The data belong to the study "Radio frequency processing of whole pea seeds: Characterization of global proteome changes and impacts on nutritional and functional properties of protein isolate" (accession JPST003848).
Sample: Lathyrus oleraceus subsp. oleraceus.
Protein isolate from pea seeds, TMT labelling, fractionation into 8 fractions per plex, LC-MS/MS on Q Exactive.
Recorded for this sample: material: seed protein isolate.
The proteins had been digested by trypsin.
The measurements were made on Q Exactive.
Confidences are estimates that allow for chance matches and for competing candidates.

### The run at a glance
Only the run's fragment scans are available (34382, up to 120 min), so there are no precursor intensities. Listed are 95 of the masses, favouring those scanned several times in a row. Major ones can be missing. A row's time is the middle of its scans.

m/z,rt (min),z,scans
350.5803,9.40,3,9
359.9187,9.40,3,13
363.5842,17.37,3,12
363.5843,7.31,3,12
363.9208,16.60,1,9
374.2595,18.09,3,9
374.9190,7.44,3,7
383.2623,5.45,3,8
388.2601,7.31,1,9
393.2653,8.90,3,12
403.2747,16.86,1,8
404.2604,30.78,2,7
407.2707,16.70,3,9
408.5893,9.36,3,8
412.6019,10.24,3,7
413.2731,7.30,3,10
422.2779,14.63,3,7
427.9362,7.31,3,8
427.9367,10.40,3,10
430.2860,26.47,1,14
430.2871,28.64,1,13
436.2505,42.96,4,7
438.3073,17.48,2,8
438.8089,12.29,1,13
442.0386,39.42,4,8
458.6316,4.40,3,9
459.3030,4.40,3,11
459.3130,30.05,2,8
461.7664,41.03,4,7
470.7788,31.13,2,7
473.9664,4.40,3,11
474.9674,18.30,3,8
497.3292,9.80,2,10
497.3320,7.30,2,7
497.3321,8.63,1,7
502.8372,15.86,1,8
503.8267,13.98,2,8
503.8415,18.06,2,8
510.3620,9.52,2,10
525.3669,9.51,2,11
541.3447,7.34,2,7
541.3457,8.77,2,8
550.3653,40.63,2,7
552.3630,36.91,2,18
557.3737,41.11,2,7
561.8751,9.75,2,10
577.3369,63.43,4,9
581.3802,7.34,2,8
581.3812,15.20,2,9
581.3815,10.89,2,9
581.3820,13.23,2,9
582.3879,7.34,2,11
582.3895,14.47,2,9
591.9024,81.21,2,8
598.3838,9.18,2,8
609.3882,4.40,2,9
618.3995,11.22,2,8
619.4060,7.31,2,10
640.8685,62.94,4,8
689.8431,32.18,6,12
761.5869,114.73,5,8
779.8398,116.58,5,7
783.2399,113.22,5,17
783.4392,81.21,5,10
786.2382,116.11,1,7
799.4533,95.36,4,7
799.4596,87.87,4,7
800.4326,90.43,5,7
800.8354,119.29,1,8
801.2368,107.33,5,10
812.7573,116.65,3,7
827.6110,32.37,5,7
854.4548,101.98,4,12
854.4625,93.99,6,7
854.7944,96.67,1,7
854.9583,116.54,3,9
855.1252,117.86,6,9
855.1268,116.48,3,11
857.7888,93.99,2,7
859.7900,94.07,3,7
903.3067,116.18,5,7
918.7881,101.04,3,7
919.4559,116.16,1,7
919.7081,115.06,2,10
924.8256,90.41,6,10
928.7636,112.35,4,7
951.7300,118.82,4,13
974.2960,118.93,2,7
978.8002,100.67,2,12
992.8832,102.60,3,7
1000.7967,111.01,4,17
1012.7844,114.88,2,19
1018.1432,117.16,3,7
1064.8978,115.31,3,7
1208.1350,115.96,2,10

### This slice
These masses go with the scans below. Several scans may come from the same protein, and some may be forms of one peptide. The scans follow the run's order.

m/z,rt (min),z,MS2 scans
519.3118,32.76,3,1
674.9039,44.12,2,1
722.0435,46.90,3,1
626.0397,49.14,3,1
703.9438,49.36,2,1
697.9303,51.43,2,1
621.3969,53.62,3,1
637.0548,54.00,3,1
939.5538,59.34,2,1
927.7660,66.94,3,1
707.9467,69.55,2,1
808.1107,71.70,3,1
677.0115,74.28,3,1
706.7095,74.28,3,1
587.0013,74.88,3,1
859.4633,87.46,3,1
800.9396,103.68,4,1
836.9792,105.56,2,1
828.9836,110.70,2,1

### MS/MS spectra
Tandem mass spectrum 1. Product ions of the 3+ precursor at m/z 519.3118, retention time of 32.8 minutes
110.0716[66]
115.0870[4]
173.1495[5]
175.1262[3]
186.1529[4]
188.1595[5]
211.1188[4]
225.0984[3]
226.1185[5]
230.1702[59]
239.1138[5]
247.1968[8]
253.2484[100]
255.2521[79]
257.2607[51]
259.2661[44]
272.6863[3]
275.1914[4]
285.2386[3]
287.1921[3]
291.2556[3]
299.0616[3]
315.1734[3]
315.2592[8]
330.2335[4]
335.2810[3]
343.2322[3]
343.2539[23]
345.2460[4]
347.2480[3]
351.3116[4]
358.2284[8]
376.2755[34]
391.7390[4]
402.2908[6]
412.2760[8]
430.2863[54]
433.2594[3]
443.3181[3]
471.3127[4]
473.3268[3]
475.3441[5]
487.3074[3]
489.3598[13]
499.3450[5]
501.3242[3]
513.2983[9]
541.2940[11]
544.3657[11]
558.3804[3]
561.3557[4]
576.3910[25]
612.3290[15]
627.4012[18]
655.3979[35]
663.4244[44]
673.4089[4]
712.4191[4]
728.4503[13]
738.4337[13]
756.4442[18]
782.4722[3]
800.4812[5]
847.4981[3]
Suggested sequence: [+229.1629]-LSPQTHSSLK[+229.1629]
Confidence in the match: confident, 99%
Source protein: Uncharacterized protein (KIW84_071839, A0A9D4VKG7)
Identified fragments: 110.0716: imm H, 230.1702: cleaved tag, 430.2863: b2, 663.4244: y4, 655.3979: b4, 376.2755: y1, 576.3910: y3, 343.2539: b1, 627.4012: a4, 756.4442: b5, 738.4337: b5-H2O, 728.4503: a5, 489.3598: y2, 315.2592: a1, 412.2760: b2-H2O, 402.2908: a2, 800.4812: y5, 239.1138: int TH, 226.1185: int PQ, 499.3450: a3, 391.7390: y5-H2O 2+, 211.1188: int TH-CO, 225.0984: int HS, 558.3804: y3-H2O, 782.4722: y5-H2O

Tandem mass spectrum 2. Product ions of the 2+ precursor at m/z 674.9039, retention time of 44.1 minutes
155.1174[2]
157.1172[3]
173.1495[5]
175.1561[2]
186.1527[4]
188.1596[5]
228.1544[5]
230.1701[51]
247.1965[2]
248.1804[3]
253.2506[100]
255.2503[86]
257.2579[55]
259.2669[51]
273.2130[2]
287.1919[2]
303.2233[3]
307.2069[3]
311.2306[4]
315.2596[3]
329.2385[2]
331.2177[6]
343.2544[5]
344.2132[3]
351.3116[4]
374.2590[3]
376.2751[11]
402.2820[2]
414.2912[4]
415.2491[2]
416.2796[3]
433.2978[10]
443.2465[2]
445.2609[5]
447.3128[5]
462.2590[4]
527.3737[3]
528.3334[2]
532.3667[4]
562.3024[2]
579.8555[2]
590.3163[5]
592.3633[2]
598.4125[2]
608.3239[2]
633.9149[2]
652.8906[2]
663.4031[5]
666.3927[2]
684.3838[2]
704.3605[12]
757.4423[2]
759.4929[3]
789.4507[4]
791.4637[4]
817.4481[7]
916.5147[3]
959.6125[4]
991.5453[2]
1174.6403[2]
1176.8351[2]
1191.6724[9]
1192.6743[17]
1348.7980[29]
Suggested sequence: [+229.1629]-TMQNIVGK[+229.1629]
Confidence in the match: fairly confident, 90%
Source protein: Beta-glucosidase 44 (KIW84_010837, A0A9D4YL32)
Identified fragments: 230.1701: cleaved tag, 1348.7980: precursor, 704.3605: b4, 376.2751: y1, 433.2978: y2, 817.4481: b5, 331.2177: b1, 590.3163: b3, 789.4507: a5, 462.2590: b2, 532.3667: y3, 916.5147: b6, 303.2233: a1, 759.4929: y5, 666.3927: precursor-NH3 2+

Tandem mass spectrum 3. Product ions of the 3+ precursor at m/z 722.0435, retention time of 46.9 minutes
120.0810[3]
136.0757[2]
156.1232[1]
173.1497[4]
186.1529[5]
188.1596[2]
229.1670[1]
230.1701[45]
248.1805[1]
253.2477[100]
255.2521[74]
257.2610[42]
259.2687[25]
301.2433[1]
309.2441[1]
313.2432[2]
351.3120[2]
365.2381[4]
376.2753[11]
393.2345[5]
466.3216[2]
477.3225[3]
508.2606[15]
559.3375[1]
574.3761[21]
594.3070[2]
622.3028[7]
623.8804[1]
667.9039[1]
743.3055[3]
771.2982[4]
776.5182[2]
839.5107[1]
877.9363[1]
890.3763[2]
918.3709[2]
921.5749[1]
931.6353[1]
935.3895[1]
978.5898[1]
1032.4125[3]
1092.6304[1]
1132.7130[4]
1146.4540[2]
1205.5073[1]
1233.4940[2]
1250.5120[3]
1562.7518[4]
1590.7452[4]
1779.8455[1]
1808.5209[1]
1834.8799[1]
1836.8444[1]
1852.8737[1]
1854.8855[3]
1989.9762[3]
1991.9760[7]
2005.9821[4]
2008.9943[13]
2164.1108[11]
Suggested sequence: [+229.1629]-YDNC[+45.9877]FNGGSK[+229.1629]PTK[+229.1629]
Confidence in the match: fairly confident, 90%
Source protein: Alpha-galactosidase (KIW84_033899, A0A9D4XZU2)
Identified fragments: 230.1701: cleaved tag, 574.3761: y3, 508.2606: b2, 2164.1108: precursor, 376.2753: y1, 622.3028: b3, 393.2345: b1, 1562.7518: a10, 365.2381: a1, 1590.7452: b10, 1132.7130: y7, 771.2982: b4, 743.3055: a4, 1032.4125: b6, 477.3225: y2, 120.0810: imm F, 918.3709: b5, 1233.4940: b9, 594.3070: a3, 890.3763: a5, 466.3216: y4 2+, 136.0757: imm Y, 1146.4540: b8, 877.9363: y12-NH3 2+, 559.3375: int GGSK[+229.1629], 623.8804: y8 2+, 931.6353: y4

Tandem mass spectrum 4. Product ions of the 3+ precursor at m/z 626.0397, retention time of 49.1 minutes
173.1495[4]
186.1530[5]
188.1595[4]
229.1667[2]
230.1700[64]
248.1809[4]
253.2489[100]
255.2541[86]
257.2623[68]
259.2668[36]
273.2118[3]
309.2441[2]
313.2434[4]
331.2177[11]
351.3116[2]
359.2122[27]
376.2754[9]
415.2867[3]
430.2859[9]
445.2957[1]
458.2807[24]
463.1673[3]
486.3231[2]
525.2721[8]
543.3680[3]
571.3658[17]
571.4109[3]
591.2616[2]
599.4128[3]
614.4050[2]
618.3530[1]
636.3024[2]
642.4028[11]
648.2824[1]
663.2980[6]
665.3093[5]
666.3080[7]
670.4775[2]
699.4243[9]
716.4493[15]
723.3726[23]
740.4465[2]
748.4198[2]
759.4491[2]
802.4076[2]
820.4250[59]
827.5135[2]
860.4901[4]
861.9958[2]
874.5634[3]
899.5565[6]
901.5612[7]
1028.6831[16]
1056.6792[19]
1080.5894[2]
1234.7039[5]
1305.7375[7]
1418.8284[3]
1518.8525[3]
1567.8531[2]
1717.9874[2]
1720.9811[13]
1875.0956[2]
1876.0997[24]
Suggested sequence: [+229.1629]-EVLAGK[+229.1629]PPTC[+45.9877]K[+229.1629]
Confidence in the match: fairly confident, 90%
Source protein: aspartate-semialdehyde dehydrogenase (KIW84_070154, A0A9D4VFF3)
Identified fragments: 230.1700: cleaved tag, 820.4250: y5, 359.2122: b1, 458.2807: b2, 1876.0997: precursor, 723.3726: y4, 1056.6792: b6, 571.3658: b3, 1028.6831: a6, 331.2177: a1, 642.4028: b4, 699.4243: b5, 376.2754: y1, 430.2859: a2, 525.2721: y2, 1305.7375: y8, 1234.7039: y7, 543.3680: a3, 1418.8284: y9, 486.3231: int AGK[+229.1629], 614.4050: a4, 802.4076: y5-H2O, 759.4491: y10 2+

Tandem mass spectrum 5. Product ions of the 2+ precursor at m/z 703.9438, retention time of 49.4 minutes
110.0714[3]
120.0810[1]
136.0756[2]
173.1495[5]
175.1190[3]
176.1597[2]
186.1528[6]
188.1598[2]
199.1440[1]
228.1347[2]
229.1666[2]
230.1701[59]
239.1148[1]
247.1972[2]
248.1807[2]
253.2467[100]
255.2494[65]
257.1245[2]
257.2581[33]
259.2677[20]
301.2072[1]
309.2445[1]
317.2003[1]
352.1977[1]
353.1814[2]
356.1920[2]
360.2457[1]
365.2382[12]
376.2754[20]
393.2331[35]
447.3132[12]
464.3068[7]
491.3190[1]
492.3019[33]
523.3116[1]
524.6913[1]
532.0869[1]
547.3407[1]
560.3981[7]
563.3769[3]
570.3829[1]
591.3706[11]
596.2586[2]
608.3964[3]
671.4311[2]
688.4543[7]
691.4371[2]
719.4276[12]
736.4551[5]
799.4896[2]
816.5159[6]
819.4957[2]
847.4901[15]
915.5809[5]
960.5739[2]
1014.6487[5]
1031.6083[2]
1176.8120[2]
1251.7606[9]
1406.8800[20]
Suggested sequence: [+229.1629]-YVVQQLAK[+229.1629]
Confidence in the match: confident, 99%
Source protein: NAD-dependent epimerase/dehydratase domain-containing protein (KIW84_061756, A0A9D4W523)
Identified fragments: 230.1701: cleaved tag, 393.2331: b1, 492.3019: b2, 1406.8800: precursor, 376.2754: y1, 847.4901: b5, 447.3132: y2, 719.4276: b4, 365.2382: a1, 591.3706: b3, 560.3981: y3, 464.3068: a2, 688.4543: y4, 816.5159: y5, 915.5809: y6, 1014.6487: y7, 563.3769: a3, 691.4371: a4, 960.5739: b6, 819.4957: a5, 1031.6083: b7, 799.4896: y5-NH3, 136.0756: imm Y, 356.1920: int VQQ, 671.4311: y4-NH3

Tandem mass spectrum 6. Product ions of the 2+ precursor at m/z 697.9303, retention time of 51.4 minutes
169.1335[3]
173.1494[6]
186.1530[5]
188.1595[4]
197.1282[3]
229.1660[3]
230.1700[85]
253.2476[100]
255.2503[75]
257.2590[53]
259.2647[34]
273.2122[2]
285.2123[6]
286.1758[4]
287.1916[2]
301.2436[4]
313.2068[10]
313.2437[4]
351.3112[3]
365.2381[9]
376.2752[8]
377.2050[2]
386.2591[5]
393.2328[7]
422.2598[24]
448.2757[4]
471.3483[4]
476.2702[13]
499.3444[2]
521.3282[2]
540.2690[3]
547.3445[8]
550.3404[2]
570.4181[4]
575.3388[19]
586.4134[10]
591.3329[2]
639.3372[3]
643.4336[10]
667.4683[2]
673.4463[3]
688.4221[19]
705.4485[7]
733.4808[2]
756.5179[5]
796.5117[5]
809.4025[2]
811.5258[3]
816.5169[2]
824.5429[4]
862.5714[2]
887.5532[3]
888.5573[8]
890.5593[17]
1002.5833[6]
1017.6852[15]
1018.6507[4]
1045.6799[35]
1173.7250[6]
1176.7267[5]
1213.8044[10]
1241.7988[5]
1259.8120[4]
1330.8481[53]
Suggested sequence: [+229.1629]-M[+15.9949]YVLK[+229.1629]PVA
Confidence in the match: fairly confident, 90%
Source protein: Alpha-galactosidase (KIW84_033899, A0A9D4XZU2)
Identified fragments: 230.1700: cleaved tag, 1045.6799: b5-CH4SO, 575.3388: b3-CH4SO, 688.4221: b4-CH4SO, 476.2702: b2-CH4SO, 643.4336: y4, 756.5179: y5, 1241.7988: b7-CH4SO, 286.1758: y3, 1018.6507: y7, 639.3372: b3, 540.2690: b2, 377.2050: b1

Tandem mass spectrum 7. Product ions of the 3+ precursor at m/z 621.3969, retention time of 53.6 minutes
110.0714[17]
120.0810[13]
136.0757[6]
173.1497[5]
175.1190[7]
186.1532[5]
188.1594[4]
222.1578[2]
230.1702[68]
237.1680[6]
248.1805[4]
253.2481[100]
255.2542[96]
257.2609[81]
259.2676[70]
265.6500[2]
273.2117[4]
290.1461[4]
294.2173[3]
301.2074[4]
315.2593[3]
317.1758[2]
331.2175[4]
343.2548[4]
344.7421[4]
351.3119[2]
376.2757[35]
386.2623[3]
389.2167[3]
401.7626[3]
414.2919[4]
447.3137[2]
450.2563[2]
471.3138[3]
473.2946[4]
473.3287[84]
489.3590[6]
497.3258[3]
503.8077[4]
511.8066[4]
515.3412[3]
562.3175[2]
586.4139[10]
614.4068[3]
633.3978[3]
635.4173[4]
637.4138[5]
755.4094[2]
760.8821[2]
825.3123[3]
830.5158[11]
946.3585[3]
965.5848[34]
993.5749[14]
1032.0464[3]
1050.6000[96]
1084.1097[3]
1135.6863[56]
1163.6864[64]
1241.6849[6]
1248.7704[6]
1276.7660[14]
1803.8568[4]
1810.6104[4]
Suggested sequence: [+229.1629]-K[+229.1629]EGGYGLIIPK[+229.1629]
Confidence in the match: confident, 99%
Source protein: Ribosome-binding factor psrp1 (KIW84_052247, A0A9D4WRL9)
Identified fragments: 1050.6000: b6, 473.3287: y2, 230.1702: cleaved tag, 1163.6864: b7, 1135.6863: a7, 376.2757: y1, 965.5848: a5, 993.5749: b5, 1276.7660: b8, 830.5158: b4, 586.4139: y3, 1248.7704: a8, 136.0757: imm Y, 237.1680: y2 2+, 294.2173: b1 2+

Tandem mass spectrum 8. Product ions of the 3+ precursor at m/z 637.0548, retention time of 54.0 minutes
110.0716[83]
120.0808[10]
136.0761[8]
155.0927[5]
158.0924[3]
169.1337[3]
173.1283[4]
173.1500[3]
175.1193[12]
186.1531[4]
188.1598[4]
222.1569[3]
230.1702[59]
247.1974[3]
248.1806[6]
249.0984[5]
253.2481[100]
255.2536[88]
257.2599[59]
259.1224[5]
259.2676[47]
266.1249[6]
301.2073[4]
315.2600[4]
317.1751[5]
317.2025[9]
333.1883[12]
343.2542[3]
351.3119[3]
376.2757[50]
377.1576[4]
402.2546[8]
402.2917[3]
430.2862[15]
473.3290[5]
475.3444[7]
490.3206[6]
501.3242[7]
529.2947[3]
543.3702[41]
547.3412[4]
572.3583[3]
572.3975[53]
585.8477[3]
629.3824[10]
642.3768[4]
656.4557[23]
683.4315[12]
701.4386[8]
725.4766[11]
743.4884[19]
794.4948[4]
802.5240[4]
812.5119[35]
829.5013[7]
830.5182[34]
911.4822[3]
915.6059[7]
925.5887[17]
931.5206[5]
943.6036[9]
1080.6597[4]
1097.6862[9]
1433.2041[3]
Suggested sequence: [+229.1629]-SLLLSSLHQEPVK[+229.1629]
Confidence in the match: confident, 99%
Source protein: a variant or close relative of Uncharacterized protein (KIW84_071839, A0A9D4VKG7)
Identified fragments: 110.0716: imm H, 230.1702: cleaved tag, 572.3975: y3, 376.2757: y1, 543.3702: b3, 812.5119: b6-H2O, 830.5182: b6, 656.4557: b4, 743.4884: b5, 925.5887: b7-H2O, 430.2862: b2, 683.4315: y4-H2O, 725.4766: b5-H2O, 943.6036: b7, 317.2025: b1, 701.4386: y4, 829.5013: y5, 915.6059: a7, 475.3444: y2, 266.1249: int HQ, 1080.6597: b8, 802.5240: a6, 402.2917: a2

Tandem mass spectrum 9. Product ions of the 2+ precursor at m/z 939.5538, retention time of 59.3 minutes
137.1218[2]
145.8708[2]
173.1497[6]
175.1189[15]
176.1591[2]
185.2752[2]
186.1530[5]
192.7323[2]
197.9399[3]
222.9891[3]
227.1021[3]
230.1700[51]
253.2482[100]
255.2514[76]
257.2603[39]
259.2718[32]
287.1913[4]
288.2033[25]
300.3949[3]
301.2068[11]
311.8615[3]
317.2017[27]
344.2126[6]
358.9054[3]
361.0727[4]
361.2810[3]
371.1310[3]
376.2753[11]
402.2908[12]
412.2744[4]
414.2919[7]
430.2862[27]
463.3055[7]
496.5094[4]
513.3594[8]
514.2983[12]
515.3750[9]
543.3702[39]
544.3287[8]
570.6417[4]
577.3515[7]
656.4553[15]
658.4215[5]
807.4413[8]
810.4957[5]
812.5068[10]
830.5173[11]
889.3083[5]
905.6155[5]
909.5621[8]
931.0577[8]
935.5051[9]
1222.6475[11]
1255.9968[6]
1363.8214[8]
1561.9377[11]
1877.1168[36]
Suggested sequence: [+229.1629]-SLLLSSIQTENSK[+229.1629]
Confidence in the match: confident, 99%
Source protein: Uncharacterized protein (KIW84_071839, A0A9D4VKG7)
Identified fragments: 230.1700: cleaved tag, 543.3702: b3, 430.2862: b2, 317.2017: b1, 656.4553: b4, 402.2908: a2, 1222.6475: y9, 376.2753: y1, 830.5173: b6, 812.5068: b6-H2O, 935.5051: y6, 515.3750: a3, 807.4413: y5, 577.3515: y3, 463.3055: y2, 412.2744: b2-H2O

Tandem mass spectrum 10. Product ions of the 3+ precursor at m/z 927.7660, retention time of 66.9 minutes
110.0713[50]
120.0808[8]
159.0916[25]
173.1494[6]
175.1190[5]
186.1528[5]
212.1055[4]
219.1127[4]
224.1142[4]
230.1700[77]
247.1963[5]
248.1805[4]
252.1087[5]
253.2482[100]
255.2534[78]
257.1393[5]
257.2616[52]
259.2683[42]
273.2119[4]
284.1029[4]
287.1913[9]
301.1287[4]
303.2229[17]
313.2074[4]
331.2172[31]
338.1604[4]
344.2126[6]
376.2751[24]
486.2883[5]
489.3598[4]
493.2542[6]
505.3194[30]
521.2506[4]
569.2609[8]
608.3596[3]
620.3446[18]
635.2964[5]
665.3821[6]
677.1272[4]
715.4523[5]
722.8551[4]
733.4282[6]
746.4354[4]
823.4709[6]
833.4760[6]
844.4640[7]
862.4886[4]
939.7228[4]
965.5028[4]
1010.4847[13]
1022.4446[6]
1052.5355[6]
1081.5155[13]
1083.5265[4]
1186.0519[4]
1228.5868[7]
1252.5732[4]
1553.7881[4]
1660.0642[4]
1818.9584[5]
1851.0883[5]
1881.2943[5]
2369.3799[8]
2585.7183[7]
Suggested sequence: [+229.1629]-TPPM[+15.9949]GWNSWNHFAC[+45.9877]QIDEK[+229.1629]
Confidence in the match: fairly confident, 90%
Source protein: Alpha-galactosidase (KIW84_033899, A0A9D4XZU2)
Identified fragments: 230.1700: cleaved tag, 110.0713: imm H, 331.2172: b1, 505.3194: y2, 159.0916: imm W, 376.2751: y1, 620.3446: y3, 303.2229: a1, 1081.5155: y7, 1010.4847: y6, 120.0808: imm F, 1228.5868: y8, 844.4640: y5-NH3, 665.3821: b5-CH4SO, 1052.5355: b8-CH4SO, 733.4282: y4, 965.5028: b7-CH4SO, 608.3596: b4-CH4SO

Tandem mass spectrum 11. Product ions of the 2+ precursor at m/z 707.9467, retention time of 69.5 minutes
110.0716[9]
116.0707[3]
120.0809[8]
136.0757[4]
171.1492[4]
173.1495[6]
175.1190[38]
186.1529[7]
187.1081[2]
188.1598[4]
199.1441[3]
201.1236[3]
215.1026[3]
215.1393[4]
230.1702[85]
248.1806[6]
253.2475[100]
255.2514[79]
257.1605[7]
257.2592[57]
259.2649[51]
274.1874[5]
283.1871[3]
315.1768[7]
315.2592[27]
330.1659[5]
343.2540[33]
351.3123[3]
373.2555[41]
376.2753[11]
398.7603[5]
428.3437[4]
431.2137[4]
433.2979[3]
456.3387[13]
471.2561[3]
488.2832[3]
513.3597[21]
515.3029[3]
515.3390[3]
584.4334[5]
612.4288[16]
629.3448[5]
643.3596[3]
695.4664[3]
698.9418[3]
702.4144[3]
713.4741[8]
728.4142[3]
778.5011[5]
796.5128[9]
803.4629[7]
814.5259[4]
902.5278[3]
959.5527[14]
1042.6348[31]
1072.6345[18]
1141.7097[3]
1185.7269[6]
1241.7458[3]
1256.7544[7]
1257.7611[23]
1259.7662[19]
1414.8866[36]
Suggested sequence: [+229.1629]-LLGVTTLDVVR
Confidence in the match: confident, 99%
Source protein: Malate dehydrogenase (KIW84_072697, A0A9D4VM74)
Identified fragments: 230.1702: cleaved tag, 373.2555: y3, 175.1190: y1, 1414.8866: precursor, 343.2540: b1, 1042.6348: b8, 315.2592: a1, 513.3597: b3, 1072.6345: y10, 612.4288: b4, 959.5527: y9, 456.3387: b2, 796.5128: b6-H2O, 713.4741: b5, 257.1605: y2-NH3, 803.4629: y7, 584.4334: a4, 274.1874: y2, 330.1659: int TLD, 428.3437: a2, 814.5259: b6, 431.2137: int TTLD, 471.2561: y4-NH3, 702.4144: y6, 698.9418: precursor-H2O 2+, 488.2832: y4, 1141.7097: b9, 902.5278: y8, 695.4664: b5-H2O

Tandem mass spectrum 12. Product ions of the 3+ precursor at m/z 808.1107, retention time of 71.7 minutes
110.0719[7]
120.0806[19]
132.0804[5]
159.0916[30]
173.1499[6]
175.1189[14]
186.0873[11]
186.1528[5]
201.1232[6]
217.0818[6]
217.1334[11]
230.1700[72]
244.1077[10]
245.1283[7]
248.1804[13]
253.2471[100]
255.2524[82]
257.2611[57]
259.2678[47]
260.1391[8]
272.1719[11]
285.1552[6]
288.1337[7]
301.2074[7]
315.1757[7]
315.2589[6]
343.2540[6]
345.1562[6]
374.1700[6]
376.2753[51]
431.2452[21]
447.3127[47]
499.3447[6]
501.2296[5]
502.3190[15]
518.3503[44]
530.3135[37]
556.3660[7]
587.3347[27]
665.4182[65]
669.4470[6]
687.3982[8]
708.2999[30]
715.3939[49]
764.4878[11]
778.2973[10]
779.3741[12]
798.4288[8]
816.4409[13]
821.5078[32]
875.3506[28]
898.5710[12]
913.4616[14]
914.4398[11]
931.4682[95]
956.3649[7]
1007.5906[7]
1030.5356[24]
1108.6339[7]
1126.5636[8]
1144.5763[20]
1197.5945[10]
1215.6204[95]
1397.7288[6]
Suggested sequence: [+229.1629]-SNVGQTDVNAVTWGVFAAK[+229.1629]
Confidence in the match: confident, 99%
Source protein: Methylenetetrahydrofolate reductase (KIW84_063214, A0A9D5A4J3)
Identified fragments: 931.4682: b7, 1215.6204: b10, 230.1700: cleaved tag, 665.4182: y4, 376.2753: y1, 715.3939: b5, 447.3127: y2, 518.3503: y3, 530.3135: b3, 821.5078: y6, 159.0916: imm W, 587.3347: b4, 1030.5356: b8, 431.2452: b2, 1144.5763: b9, 120.0806: imm F, 502.3190: a3, 913.4616: b7-H2O, 816.4409: b6, 914.4398: b7-NH3, 764.4878: y5, 186.0873: int GQ, 244.1077: int WG, 798.4288: b6-H2O, 1126.5636: b9-H2O, 260.1391: int TW-CO, 687.3982: a5, 1007.5906: y7, 288.1337: int TW, 1108.6339: y8, 217.0818: int TD, 201.1232: int VT, 1397.7288: b12-H2O, 345.1562: int TWG, 285.1552: int VGQ

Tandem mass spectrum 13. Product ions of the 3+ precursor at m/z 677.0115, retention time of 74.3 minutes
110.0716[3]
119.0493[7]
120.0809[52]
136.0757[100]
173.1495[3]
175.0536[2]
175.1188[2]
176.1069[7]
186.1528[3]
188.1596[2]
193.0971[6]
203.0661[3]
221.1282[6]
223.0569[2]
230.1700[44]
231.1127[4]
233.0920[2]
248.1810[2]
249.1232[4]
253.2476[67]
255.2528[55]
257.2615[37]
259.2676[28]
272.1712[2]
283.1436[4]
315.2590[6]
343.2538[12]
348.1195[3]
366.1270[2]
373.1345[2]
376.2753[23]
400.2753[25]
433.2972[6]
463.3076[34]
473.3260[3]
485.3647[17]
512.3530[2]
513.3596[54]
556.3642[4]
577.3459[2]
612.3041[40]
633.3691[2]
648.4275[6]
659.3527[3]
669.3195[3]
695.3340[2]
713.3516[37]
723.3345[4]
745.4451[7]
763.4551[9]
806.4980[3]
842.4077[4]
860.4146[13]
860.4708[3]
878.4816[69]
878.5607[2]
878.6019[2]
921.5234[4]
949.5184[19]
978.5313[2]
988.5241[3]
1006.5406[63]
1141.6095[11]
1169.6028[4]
Suggested sequence: [+229.1629]-LGIYSDAGYFTC[+45.9877]SK[+229.1629]
Confidence in the match: fairly confident, 90%
Source protein: Alpha-galactosidase (KIW84_033899, A0A9D4XZU2)
Identified fragments: 136.0757: imm Y, 878.4816: b6, 1006.5406: b8, 513.3596: b3, 120.0809: imm F, 230.1700: cleaved tag, 612.3041: y3, 713.3516: y4, 463.3076: y2, 400.2753: b2, 376.2753: y1, 949.5184: b7, 485.3647: a3, 860.4146: y5, 343.2538: b1, 1141.6095: a9, 763.4551: b5, 745.4451: b5-H2O, 221.1282: int FT-CO, 315.2590: a1, 249.1232: int FT, 842.4077: y5-H2O, 921.5234: a7, 1169.6028: b9, 231.1127: int FT-H2O, 348.1195: int YSD-H2O, 860.4708: b6-H2O, 988.5241: b8-H2O, 203.0661: int SD, 366.1270: int YSD

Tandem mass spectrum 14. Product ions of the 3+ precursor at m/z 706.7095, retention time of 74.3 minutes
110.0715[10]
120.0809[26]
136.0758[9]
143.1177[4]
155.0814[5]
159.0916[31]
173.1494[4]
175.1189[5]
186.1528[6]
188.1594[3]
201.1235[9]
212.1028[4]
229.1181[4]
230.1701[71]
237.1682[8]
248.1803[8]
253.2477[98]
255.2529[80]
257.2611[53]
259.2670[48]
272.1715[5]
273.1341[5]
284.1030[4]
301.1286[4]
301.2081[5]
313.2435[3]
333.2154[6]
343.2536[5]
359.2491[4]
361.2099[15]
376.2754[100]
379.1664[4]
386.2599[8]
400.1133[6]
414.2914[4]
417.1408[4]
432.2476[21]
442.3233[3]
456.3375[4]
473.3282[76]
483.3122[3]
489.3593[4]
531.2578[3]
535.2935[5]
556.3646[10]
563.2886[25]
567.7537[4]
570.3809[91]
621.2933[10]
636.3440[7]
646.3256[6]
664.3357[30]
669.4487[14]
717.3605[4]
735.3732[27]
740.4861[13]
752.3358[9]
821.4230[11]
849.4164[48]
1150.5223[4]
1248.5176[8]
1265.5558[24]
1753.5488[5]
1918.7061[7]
Suggested sequence: [+229.1629]-MAMTANWDDIGIPPK[+229.1629]
Confidence in the match: confident, 99%
Source protein: Alpha-galactosidase (KIW84_033899, A0A9D4XZU2)
Identified fragments: 376.2754: y1, 570.3809: y3, 473.3282: y2, 230.1701: cleaved tag, 849.4164: b6, 159.0916: imm W, 664.3357: b4, 735.3732: b5, 563.2886: b3, 1265.5558: b9, 432.2476: b2, 361.2099: b1, 740.4861: y5, 821.4230: a6, 201.1235: int DI-CO, 237.1682: y2 2+, 1248.5176: b9-NH3, 636.3440: a4, 646.3256: b4-H2O, 333.2154: a1, 535.2935: a3, 273.1341: int NW-CO, 229.1181: int DI, 1150.5223: b8, 717.3605: b5-H2O, 301.1286: int NW, 359.2491: y1-NH3, 417.1408: int WDD

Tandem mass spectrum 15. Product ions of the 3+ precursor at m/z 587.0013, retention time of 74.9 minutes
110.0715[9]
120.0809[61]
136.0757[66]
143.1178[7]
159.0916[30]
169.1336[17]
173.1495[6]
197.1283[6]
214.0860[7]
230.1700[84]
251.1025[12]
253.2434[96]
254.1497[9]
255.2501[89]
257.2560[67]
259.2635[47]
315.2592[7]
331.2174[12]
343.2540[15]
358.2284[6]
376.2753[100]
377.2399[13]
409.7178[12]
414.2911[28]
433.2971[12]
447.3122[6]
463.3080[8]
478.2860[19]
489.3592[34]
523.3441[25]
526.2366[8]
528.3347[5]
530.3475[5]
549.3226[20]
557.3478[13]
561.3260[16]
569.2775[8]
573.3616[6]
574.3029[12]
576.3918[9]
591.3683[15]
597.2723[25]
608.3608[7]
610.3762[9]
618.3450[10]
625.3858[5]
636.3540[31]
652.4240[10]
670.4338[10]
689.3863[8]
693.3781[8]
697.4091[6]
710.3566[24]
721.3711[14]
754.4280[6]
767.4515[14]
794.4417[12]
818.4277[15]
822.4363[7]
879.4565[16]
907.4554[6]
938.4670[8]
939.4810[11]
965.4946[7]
Suggested sequence: [+229.1629]-TFASWGIDYLK[+229.1629]
Confidence in the match: confident, 99%
Source protein: Alpha-galactosidase (KIW84_033899, A0A9D4XZU2)
Identified fragments: 376.2753: y1, 230.1700: cleaved tag, 136.0757: imm Y, 120.0809: imm F, 489.3592: y2, 636.3540: b4, 159.0916: imm W, 549.3226: b3, 478.2860: b2, 879.4565: b6, 767.4515: y4, 794.4417: a5, 331.2174: b1, 618.3450: b4-H2O, 652.4240: y3, 608.3608: a4, 822.4363: b5

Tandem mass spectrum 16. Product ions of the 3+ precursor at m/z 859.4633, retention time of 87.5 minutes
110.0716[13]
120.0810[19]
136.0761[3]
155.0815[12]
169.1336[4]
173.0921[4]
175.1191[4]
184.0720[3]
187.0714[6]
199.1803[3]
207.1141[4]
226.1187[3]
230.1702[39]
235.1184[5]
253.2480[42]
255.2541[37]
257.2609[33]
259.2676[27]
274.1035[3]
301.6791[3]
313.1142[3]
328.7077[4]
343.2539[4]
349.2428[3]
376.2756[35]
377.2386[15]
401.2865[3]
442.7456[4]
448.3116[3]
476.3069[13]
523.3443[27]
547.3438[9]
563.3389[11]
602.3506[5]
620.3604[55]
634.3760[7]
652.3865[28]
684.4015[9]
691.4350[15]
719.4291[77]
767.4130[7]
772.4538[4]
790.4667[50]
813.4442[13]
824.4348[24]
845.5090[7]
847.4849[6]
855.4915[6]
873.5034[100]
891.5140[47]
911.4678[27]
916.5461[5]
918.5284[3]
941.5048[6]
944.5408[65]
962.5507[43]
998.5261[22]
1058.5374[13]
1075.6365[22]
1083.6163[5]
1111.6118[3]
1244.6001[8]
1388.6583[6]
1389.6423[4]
Suggested sequence: [+229.1629]-FVSGVATALLGSGEFSGDEFK[+229.1629]
Confidence in the match: confident, 99%
Source protein: DUF2470 domain-containing protein (KIW84_032982, A0A9D5AXE0)
Identified fragments: 873.5034: b7-H2O, 719.4291: b5, 944.5408: b8-H2O, 620.3604: b4, 790.4667: b6, 891.5140: b7, 962.5507: b8, 230.1702: cleaved tag, 376.2756: y1, 652.3865: y3, 523.3443: y2, 911.4678: y6, 824.4348: y5, 1075.6365: b9, 120.0810: imm F, 691.4350: a5, 377.2386: b1, 476.3069: b2, 1058.5374: y7, 155.0815: int AT-H2O, 563.3389: b3, 1244.6001: y9, 634.3760: y3-H2O, 767.4130: y4, 187.0714: int GE, 1388.6583: y11, 602.3506: b4-H2O, 772.4538: b6-H2O, 173.0921: int AT, 274.1035: int SGE, 448.3116: a2, 349.2428: a1

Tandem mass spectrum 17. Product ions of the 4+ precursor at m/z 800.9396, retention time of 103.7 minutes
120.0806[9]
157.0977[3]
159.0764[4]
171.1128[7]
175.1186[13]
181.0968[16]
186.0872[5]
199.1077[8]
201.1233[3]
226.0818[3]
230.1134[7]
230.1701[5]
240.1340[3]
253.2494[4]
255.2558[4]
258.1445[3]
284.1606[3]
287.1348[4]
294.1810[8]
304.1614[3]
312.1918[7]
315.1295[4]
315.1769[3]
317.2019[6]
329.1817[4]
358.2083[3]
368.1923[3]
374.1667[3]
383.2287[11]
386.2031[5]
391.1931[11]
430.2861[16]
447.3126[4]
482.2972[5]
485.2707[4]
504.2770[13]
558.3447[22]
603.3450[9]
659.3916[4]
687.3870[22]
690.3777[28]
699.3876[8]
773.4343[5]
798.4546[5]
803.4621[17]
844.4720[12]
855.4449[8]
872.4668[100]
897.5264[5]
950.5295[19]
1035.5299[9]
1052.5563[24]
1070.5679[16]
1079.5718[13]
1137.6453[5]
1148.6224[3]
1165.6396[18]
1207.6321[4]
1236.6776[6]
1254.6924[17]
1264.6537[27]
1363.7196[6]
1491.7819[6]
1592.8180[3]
Suggested sequence: [+229.1629]-SLQENAPTLAVVGVTGAVGQEFLSVLSER
Confidence in the match: confident, 99%
Source protein: aspartate-semialdehyde dehydrogenase (KIW84_070154, A0A9D4VFF3)
Identified fragments: 872.4668: b6, 690.3777: y6, 1264.6537: y11, 1052.5563: b8-H2O, 558.3447: b3, 687.3870: b4, 950.5295: y8, 1165.6396: b9-H2O, 1254.6924: b10, 803.4621: y7, 1070.5679: b8, 181.0968: int PT-H2O, 430.2861: b2, 175.1186: y1, 504.2770: y4, 1079.5718: y9, 844.4720: a6, 383.2287: int APTL, 391.1931: y3, 603.3450: y5, 120.0806: imm F, 294.1810: int PTL-H2O, 199.1077: int PT, 855.4449: b6-NH3, 171.1128: int AV, 230.1134: int TGA, 312.1918: int PTL, 1363.7196: y12, 1491.7819: y14, 1236.6776: b10-H2O, 317.2019: b1, 186.0872: int NA, 230.1701: cleaved tag, 482.2972: int PTLAV, 1207.6321: y10, 159.0764: int TG, 287.1348: y2-NH3, 659.3916: a4, 329.1817: int VTGA, 315.1295: int ENA, 304.1614: y2, 258.1445: int GVT, 240.1340: int GVT-H2O, 374.1667: y3-NH3, 1592.8180: y15, 201.1233: int VT, 157.0977: int VG

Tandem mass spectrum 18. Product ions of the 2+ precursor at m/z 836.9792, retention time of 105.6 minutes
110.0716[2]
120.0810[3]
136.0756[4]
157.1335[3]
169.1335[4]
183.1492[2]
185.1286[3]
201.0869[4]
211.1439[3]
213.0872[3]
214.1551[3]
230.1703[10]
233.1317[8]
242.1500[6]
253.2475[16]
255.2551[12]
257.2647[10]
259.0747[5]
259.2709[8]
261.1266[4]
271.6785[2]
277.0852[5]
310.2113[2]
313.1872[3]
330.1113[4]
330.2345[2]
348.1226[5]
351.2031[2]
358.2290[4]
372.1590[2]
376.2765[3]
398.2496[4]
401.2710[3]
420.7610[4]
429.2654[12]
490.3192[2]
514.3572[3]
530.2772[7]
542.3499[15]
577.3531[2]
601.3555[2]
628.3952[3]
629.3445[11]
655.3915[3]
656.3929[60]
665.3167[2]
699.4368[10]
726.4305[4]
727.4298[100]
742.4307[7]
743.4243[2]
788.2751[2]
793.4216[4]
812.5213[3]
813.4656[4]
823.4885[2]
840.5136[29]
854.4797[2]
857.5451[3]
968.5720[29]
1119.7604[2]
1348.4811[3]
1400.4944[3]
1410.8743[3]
Suggested sequence: [+229.1629]-GAALNAIQIAEM[+15.9949]LL
Confidence in the match: confident, 99%
Source protein: aspartate-semialdehyde dehydrogenase (KIW84_070154, A0A9D4VFF3)
Identified fragments: 727.4298: b6, 656.3929: b5, 968.5720: b8, 840.5136: b7, 542.3499: b4, 429.2654: b3, 699.4368: a6, 230.1703: cleaved tag, 233.1317: int M[+15.9949]L-CO, 242.1500: int IQ, 348.1226: int AEM[+15.9949], 259.0747: int EM[+15.9949]-H2O, 277.0852: int EM[+15.9949], 201.0869: int AE, 358.2290: b2, 330.1113: int AEM[+15.9949]-H2O, 261.1266: int M[+15.9949]L, 185.1286: int AL, 401.2710: a3, 514.3572: a4, 628.3952: a5, 214.1551: int IQ-CO, 812.5213: a7, 313.1872: int AIQ, 157.1335: int AL-CO, 823.4885: b7-NH3, 330.2345: a2

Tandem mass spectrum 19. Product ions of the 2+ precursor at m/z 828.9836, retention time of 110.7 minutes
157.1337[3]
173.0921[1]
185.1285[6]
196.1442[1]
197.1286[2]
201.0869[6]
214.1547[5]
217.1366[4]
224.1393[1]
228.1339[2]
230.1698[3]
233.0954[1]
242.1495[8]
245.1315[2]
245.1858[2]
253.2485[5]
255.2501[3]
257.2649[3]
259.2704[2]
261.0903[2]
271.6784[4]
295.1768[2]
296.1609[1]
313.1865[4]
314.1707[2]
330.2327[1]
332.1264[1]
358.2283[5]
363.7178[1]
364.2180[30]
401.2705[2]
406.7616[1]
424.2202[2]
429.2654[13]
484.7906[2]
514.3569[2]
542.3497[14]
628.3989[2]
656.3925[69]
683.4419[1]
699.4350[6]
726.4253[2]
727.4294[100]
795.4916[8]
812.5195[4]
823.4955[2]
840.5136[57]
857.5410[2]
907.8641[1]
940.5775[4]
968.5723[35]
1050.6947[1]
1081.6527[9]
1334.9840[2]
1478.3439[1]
Relative to scan 18, the neutral mass is about 15.99 Da lighter. The peaks in common include scan 18's b2, b3, b4, b5, b6, b7 and b8.
Suggested sequence: [+229.1629]-GAALNAIQIAEMLL
Confidence in the match: confident, 99%
Source protein: aspartate-semialdehyde dehydrogenase (KIW84_070154, A0A9D4VFF3)
Identified fragments: 727.4294: b6, 656.3925: b5, 840.5136: b7, 968.5723: b8, 542.3497: b4, 429.2654: b3, 1081.6527: b9, 242.1495: int IQ, 699.4350: a6, 201.0869: int AE, 185.1285: int AL, 358.2283: b2, 214.1547: int IQ-CO, 217.1366: int ML-CO, 812.5195: a7, 940.5775: a8, 313.1865: int AIQ, 230.1698: cleaved tag, 157.1337: int AL-CO, 401.2705: a3, 314.1707: int IAE, 628.3989: a5, 245.1858: y2, 228.1339: int LN, 514.3569: a4, 261.0903: int EM, 245.1315: int ML, 296.1609: int IAE-H2O, 330.2327: a2, 332.1264: int AEM, 233.0954: int EM-CO, 173.0921: int AE-CO

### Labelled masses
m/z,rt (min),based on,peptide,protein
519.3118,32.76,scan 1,[+229.1629]-LSPQTHSSLK[+229.1629],Uncharacterized protein (A0A9D4VKG7)
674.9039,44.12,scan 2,[+229.1629]-TMQNIVGK[+229.1629],Beta-glucosidase 44 (A0A9D4YL32)
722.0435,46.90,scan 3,[+229.1629]-YDNC[+45.9877]FNGGSK[+229.1629]PTK[+229.1629],Alpha-galactosidase (A0A9D4XZU2)
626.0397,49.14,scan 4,[+229.1629]-EVLAGK[+229.1629]PPTC[+45.9877]K[+229.1629],aspartate-semialdehyde dehydrogenase (A0A9D4VFF3)
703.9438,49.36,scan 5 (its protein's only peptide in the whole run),[+229.1629]-YVVQQLAK[+229.1629],NAD-dependent epimerase/dehydratase domain-containing protein (A0A9D4W523) (rests on one peptide)
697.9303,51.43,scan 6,[+229.1629]-M[+15.9949]YVLK[+229.1629]PVA,Alpha-galactosidase (A0A9D4XZU2)
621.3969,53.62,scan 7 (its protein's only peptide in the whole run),[+229.1629]-K[+229.1629]EGGYGLIIPK[+229.1629],Ribosome-binding factor psrp1 (A0A9D4WRL9) (rests on one peptide)
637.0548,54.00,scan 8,[+229.1629]-SLLLSSLHQEPVK[+229.1629],a variant or close relative of Uncharacterized protein (A0A9D4VKG7)
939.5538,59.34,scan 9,[+229.1629]-SLLLSSIQTENSK[+229.1629],Uncharacterized protein (A0A9D4VKG7)
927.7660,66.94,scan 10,[+229.1629]-TPPM[+15.9949]GWNSWNHFAC[+45.9877]QIDEK[+229.1629],Alpha-galactosidase (A0A9D4XZU2)
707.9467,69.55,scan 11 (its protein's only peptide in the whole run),[+229.1629]-LLGVTTLDVVR,Malate dehydrogenase (A0A9D4VM74) (rests on one peptide)
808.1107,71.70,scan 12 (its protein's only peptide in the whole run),[+229.1629]-SNVGQTDVNAVTWGVFAAK[+229.1629],Methylenetetrahydrofolate reductase (A0A9D5A4J3) (rests on one peptide)
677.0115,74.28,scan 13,[+229.1629]-LGIYSDAGYFTC[+45.9877]SK[+229.1629],Alpha-galactosidase (A0A9D4XZU2)
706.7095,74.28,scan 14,[+229.1629]-MAMTANWDDIGIPPK[+229.1629],Alpha-galactosidase (A0A9D4XZU2)
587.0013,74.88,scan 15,[+229.1629]-TFASWGIDYLK[+229.1629],Alpha-galactosidase (A0A9D4XZU2)
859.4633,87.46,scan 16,[+229.1629]-FVSGVATALLGSGEFSGDEFK[+229.1629],DUF2470 domain-containing protein (A0A9D5AXE0)
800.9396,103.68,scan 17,[+229.1629]-SLQENAPTLAVVGVTGAVGQEFLSVLSER,aspartate-semialdehyde dehydrogenase (A0A9D4VFF3)
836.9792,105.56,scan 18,[+229.1629]-GAALNAIQIAEM[+15.9949]LL,aspartate-semialdehyde dehydrogenase (A0A9D4VFF3)
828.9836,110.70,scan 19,[+229.1629]-GAALNAIQIAEMLL,aspartate-semialdehyde dehydrogenase (A0A9D4VFF3)

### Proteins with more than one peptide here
- Scans 1, 8 and 9: 3 peptides of Uncharacterized protein (KIW84_071839, A0A9D4VKG7) or of its close relatives.
- Scans 3, 6, 10, 13, 14 and 15: 6 peptides of Alpha-galactosidase (KIW84_033899, A0A9D4XZU2). These scans cover residues 48-66, 130-143, 158-181, 351-365 and 398-405 of its 405 residues.
- Scans 4, 17, 18 and 19: 3 peptides of aspartate-semialdehyde dehydrogenase (KIW84_070154, A0A9D4VFF3). These scans cover residues 35-63, 218-228 and 364-377 of its 377 residues.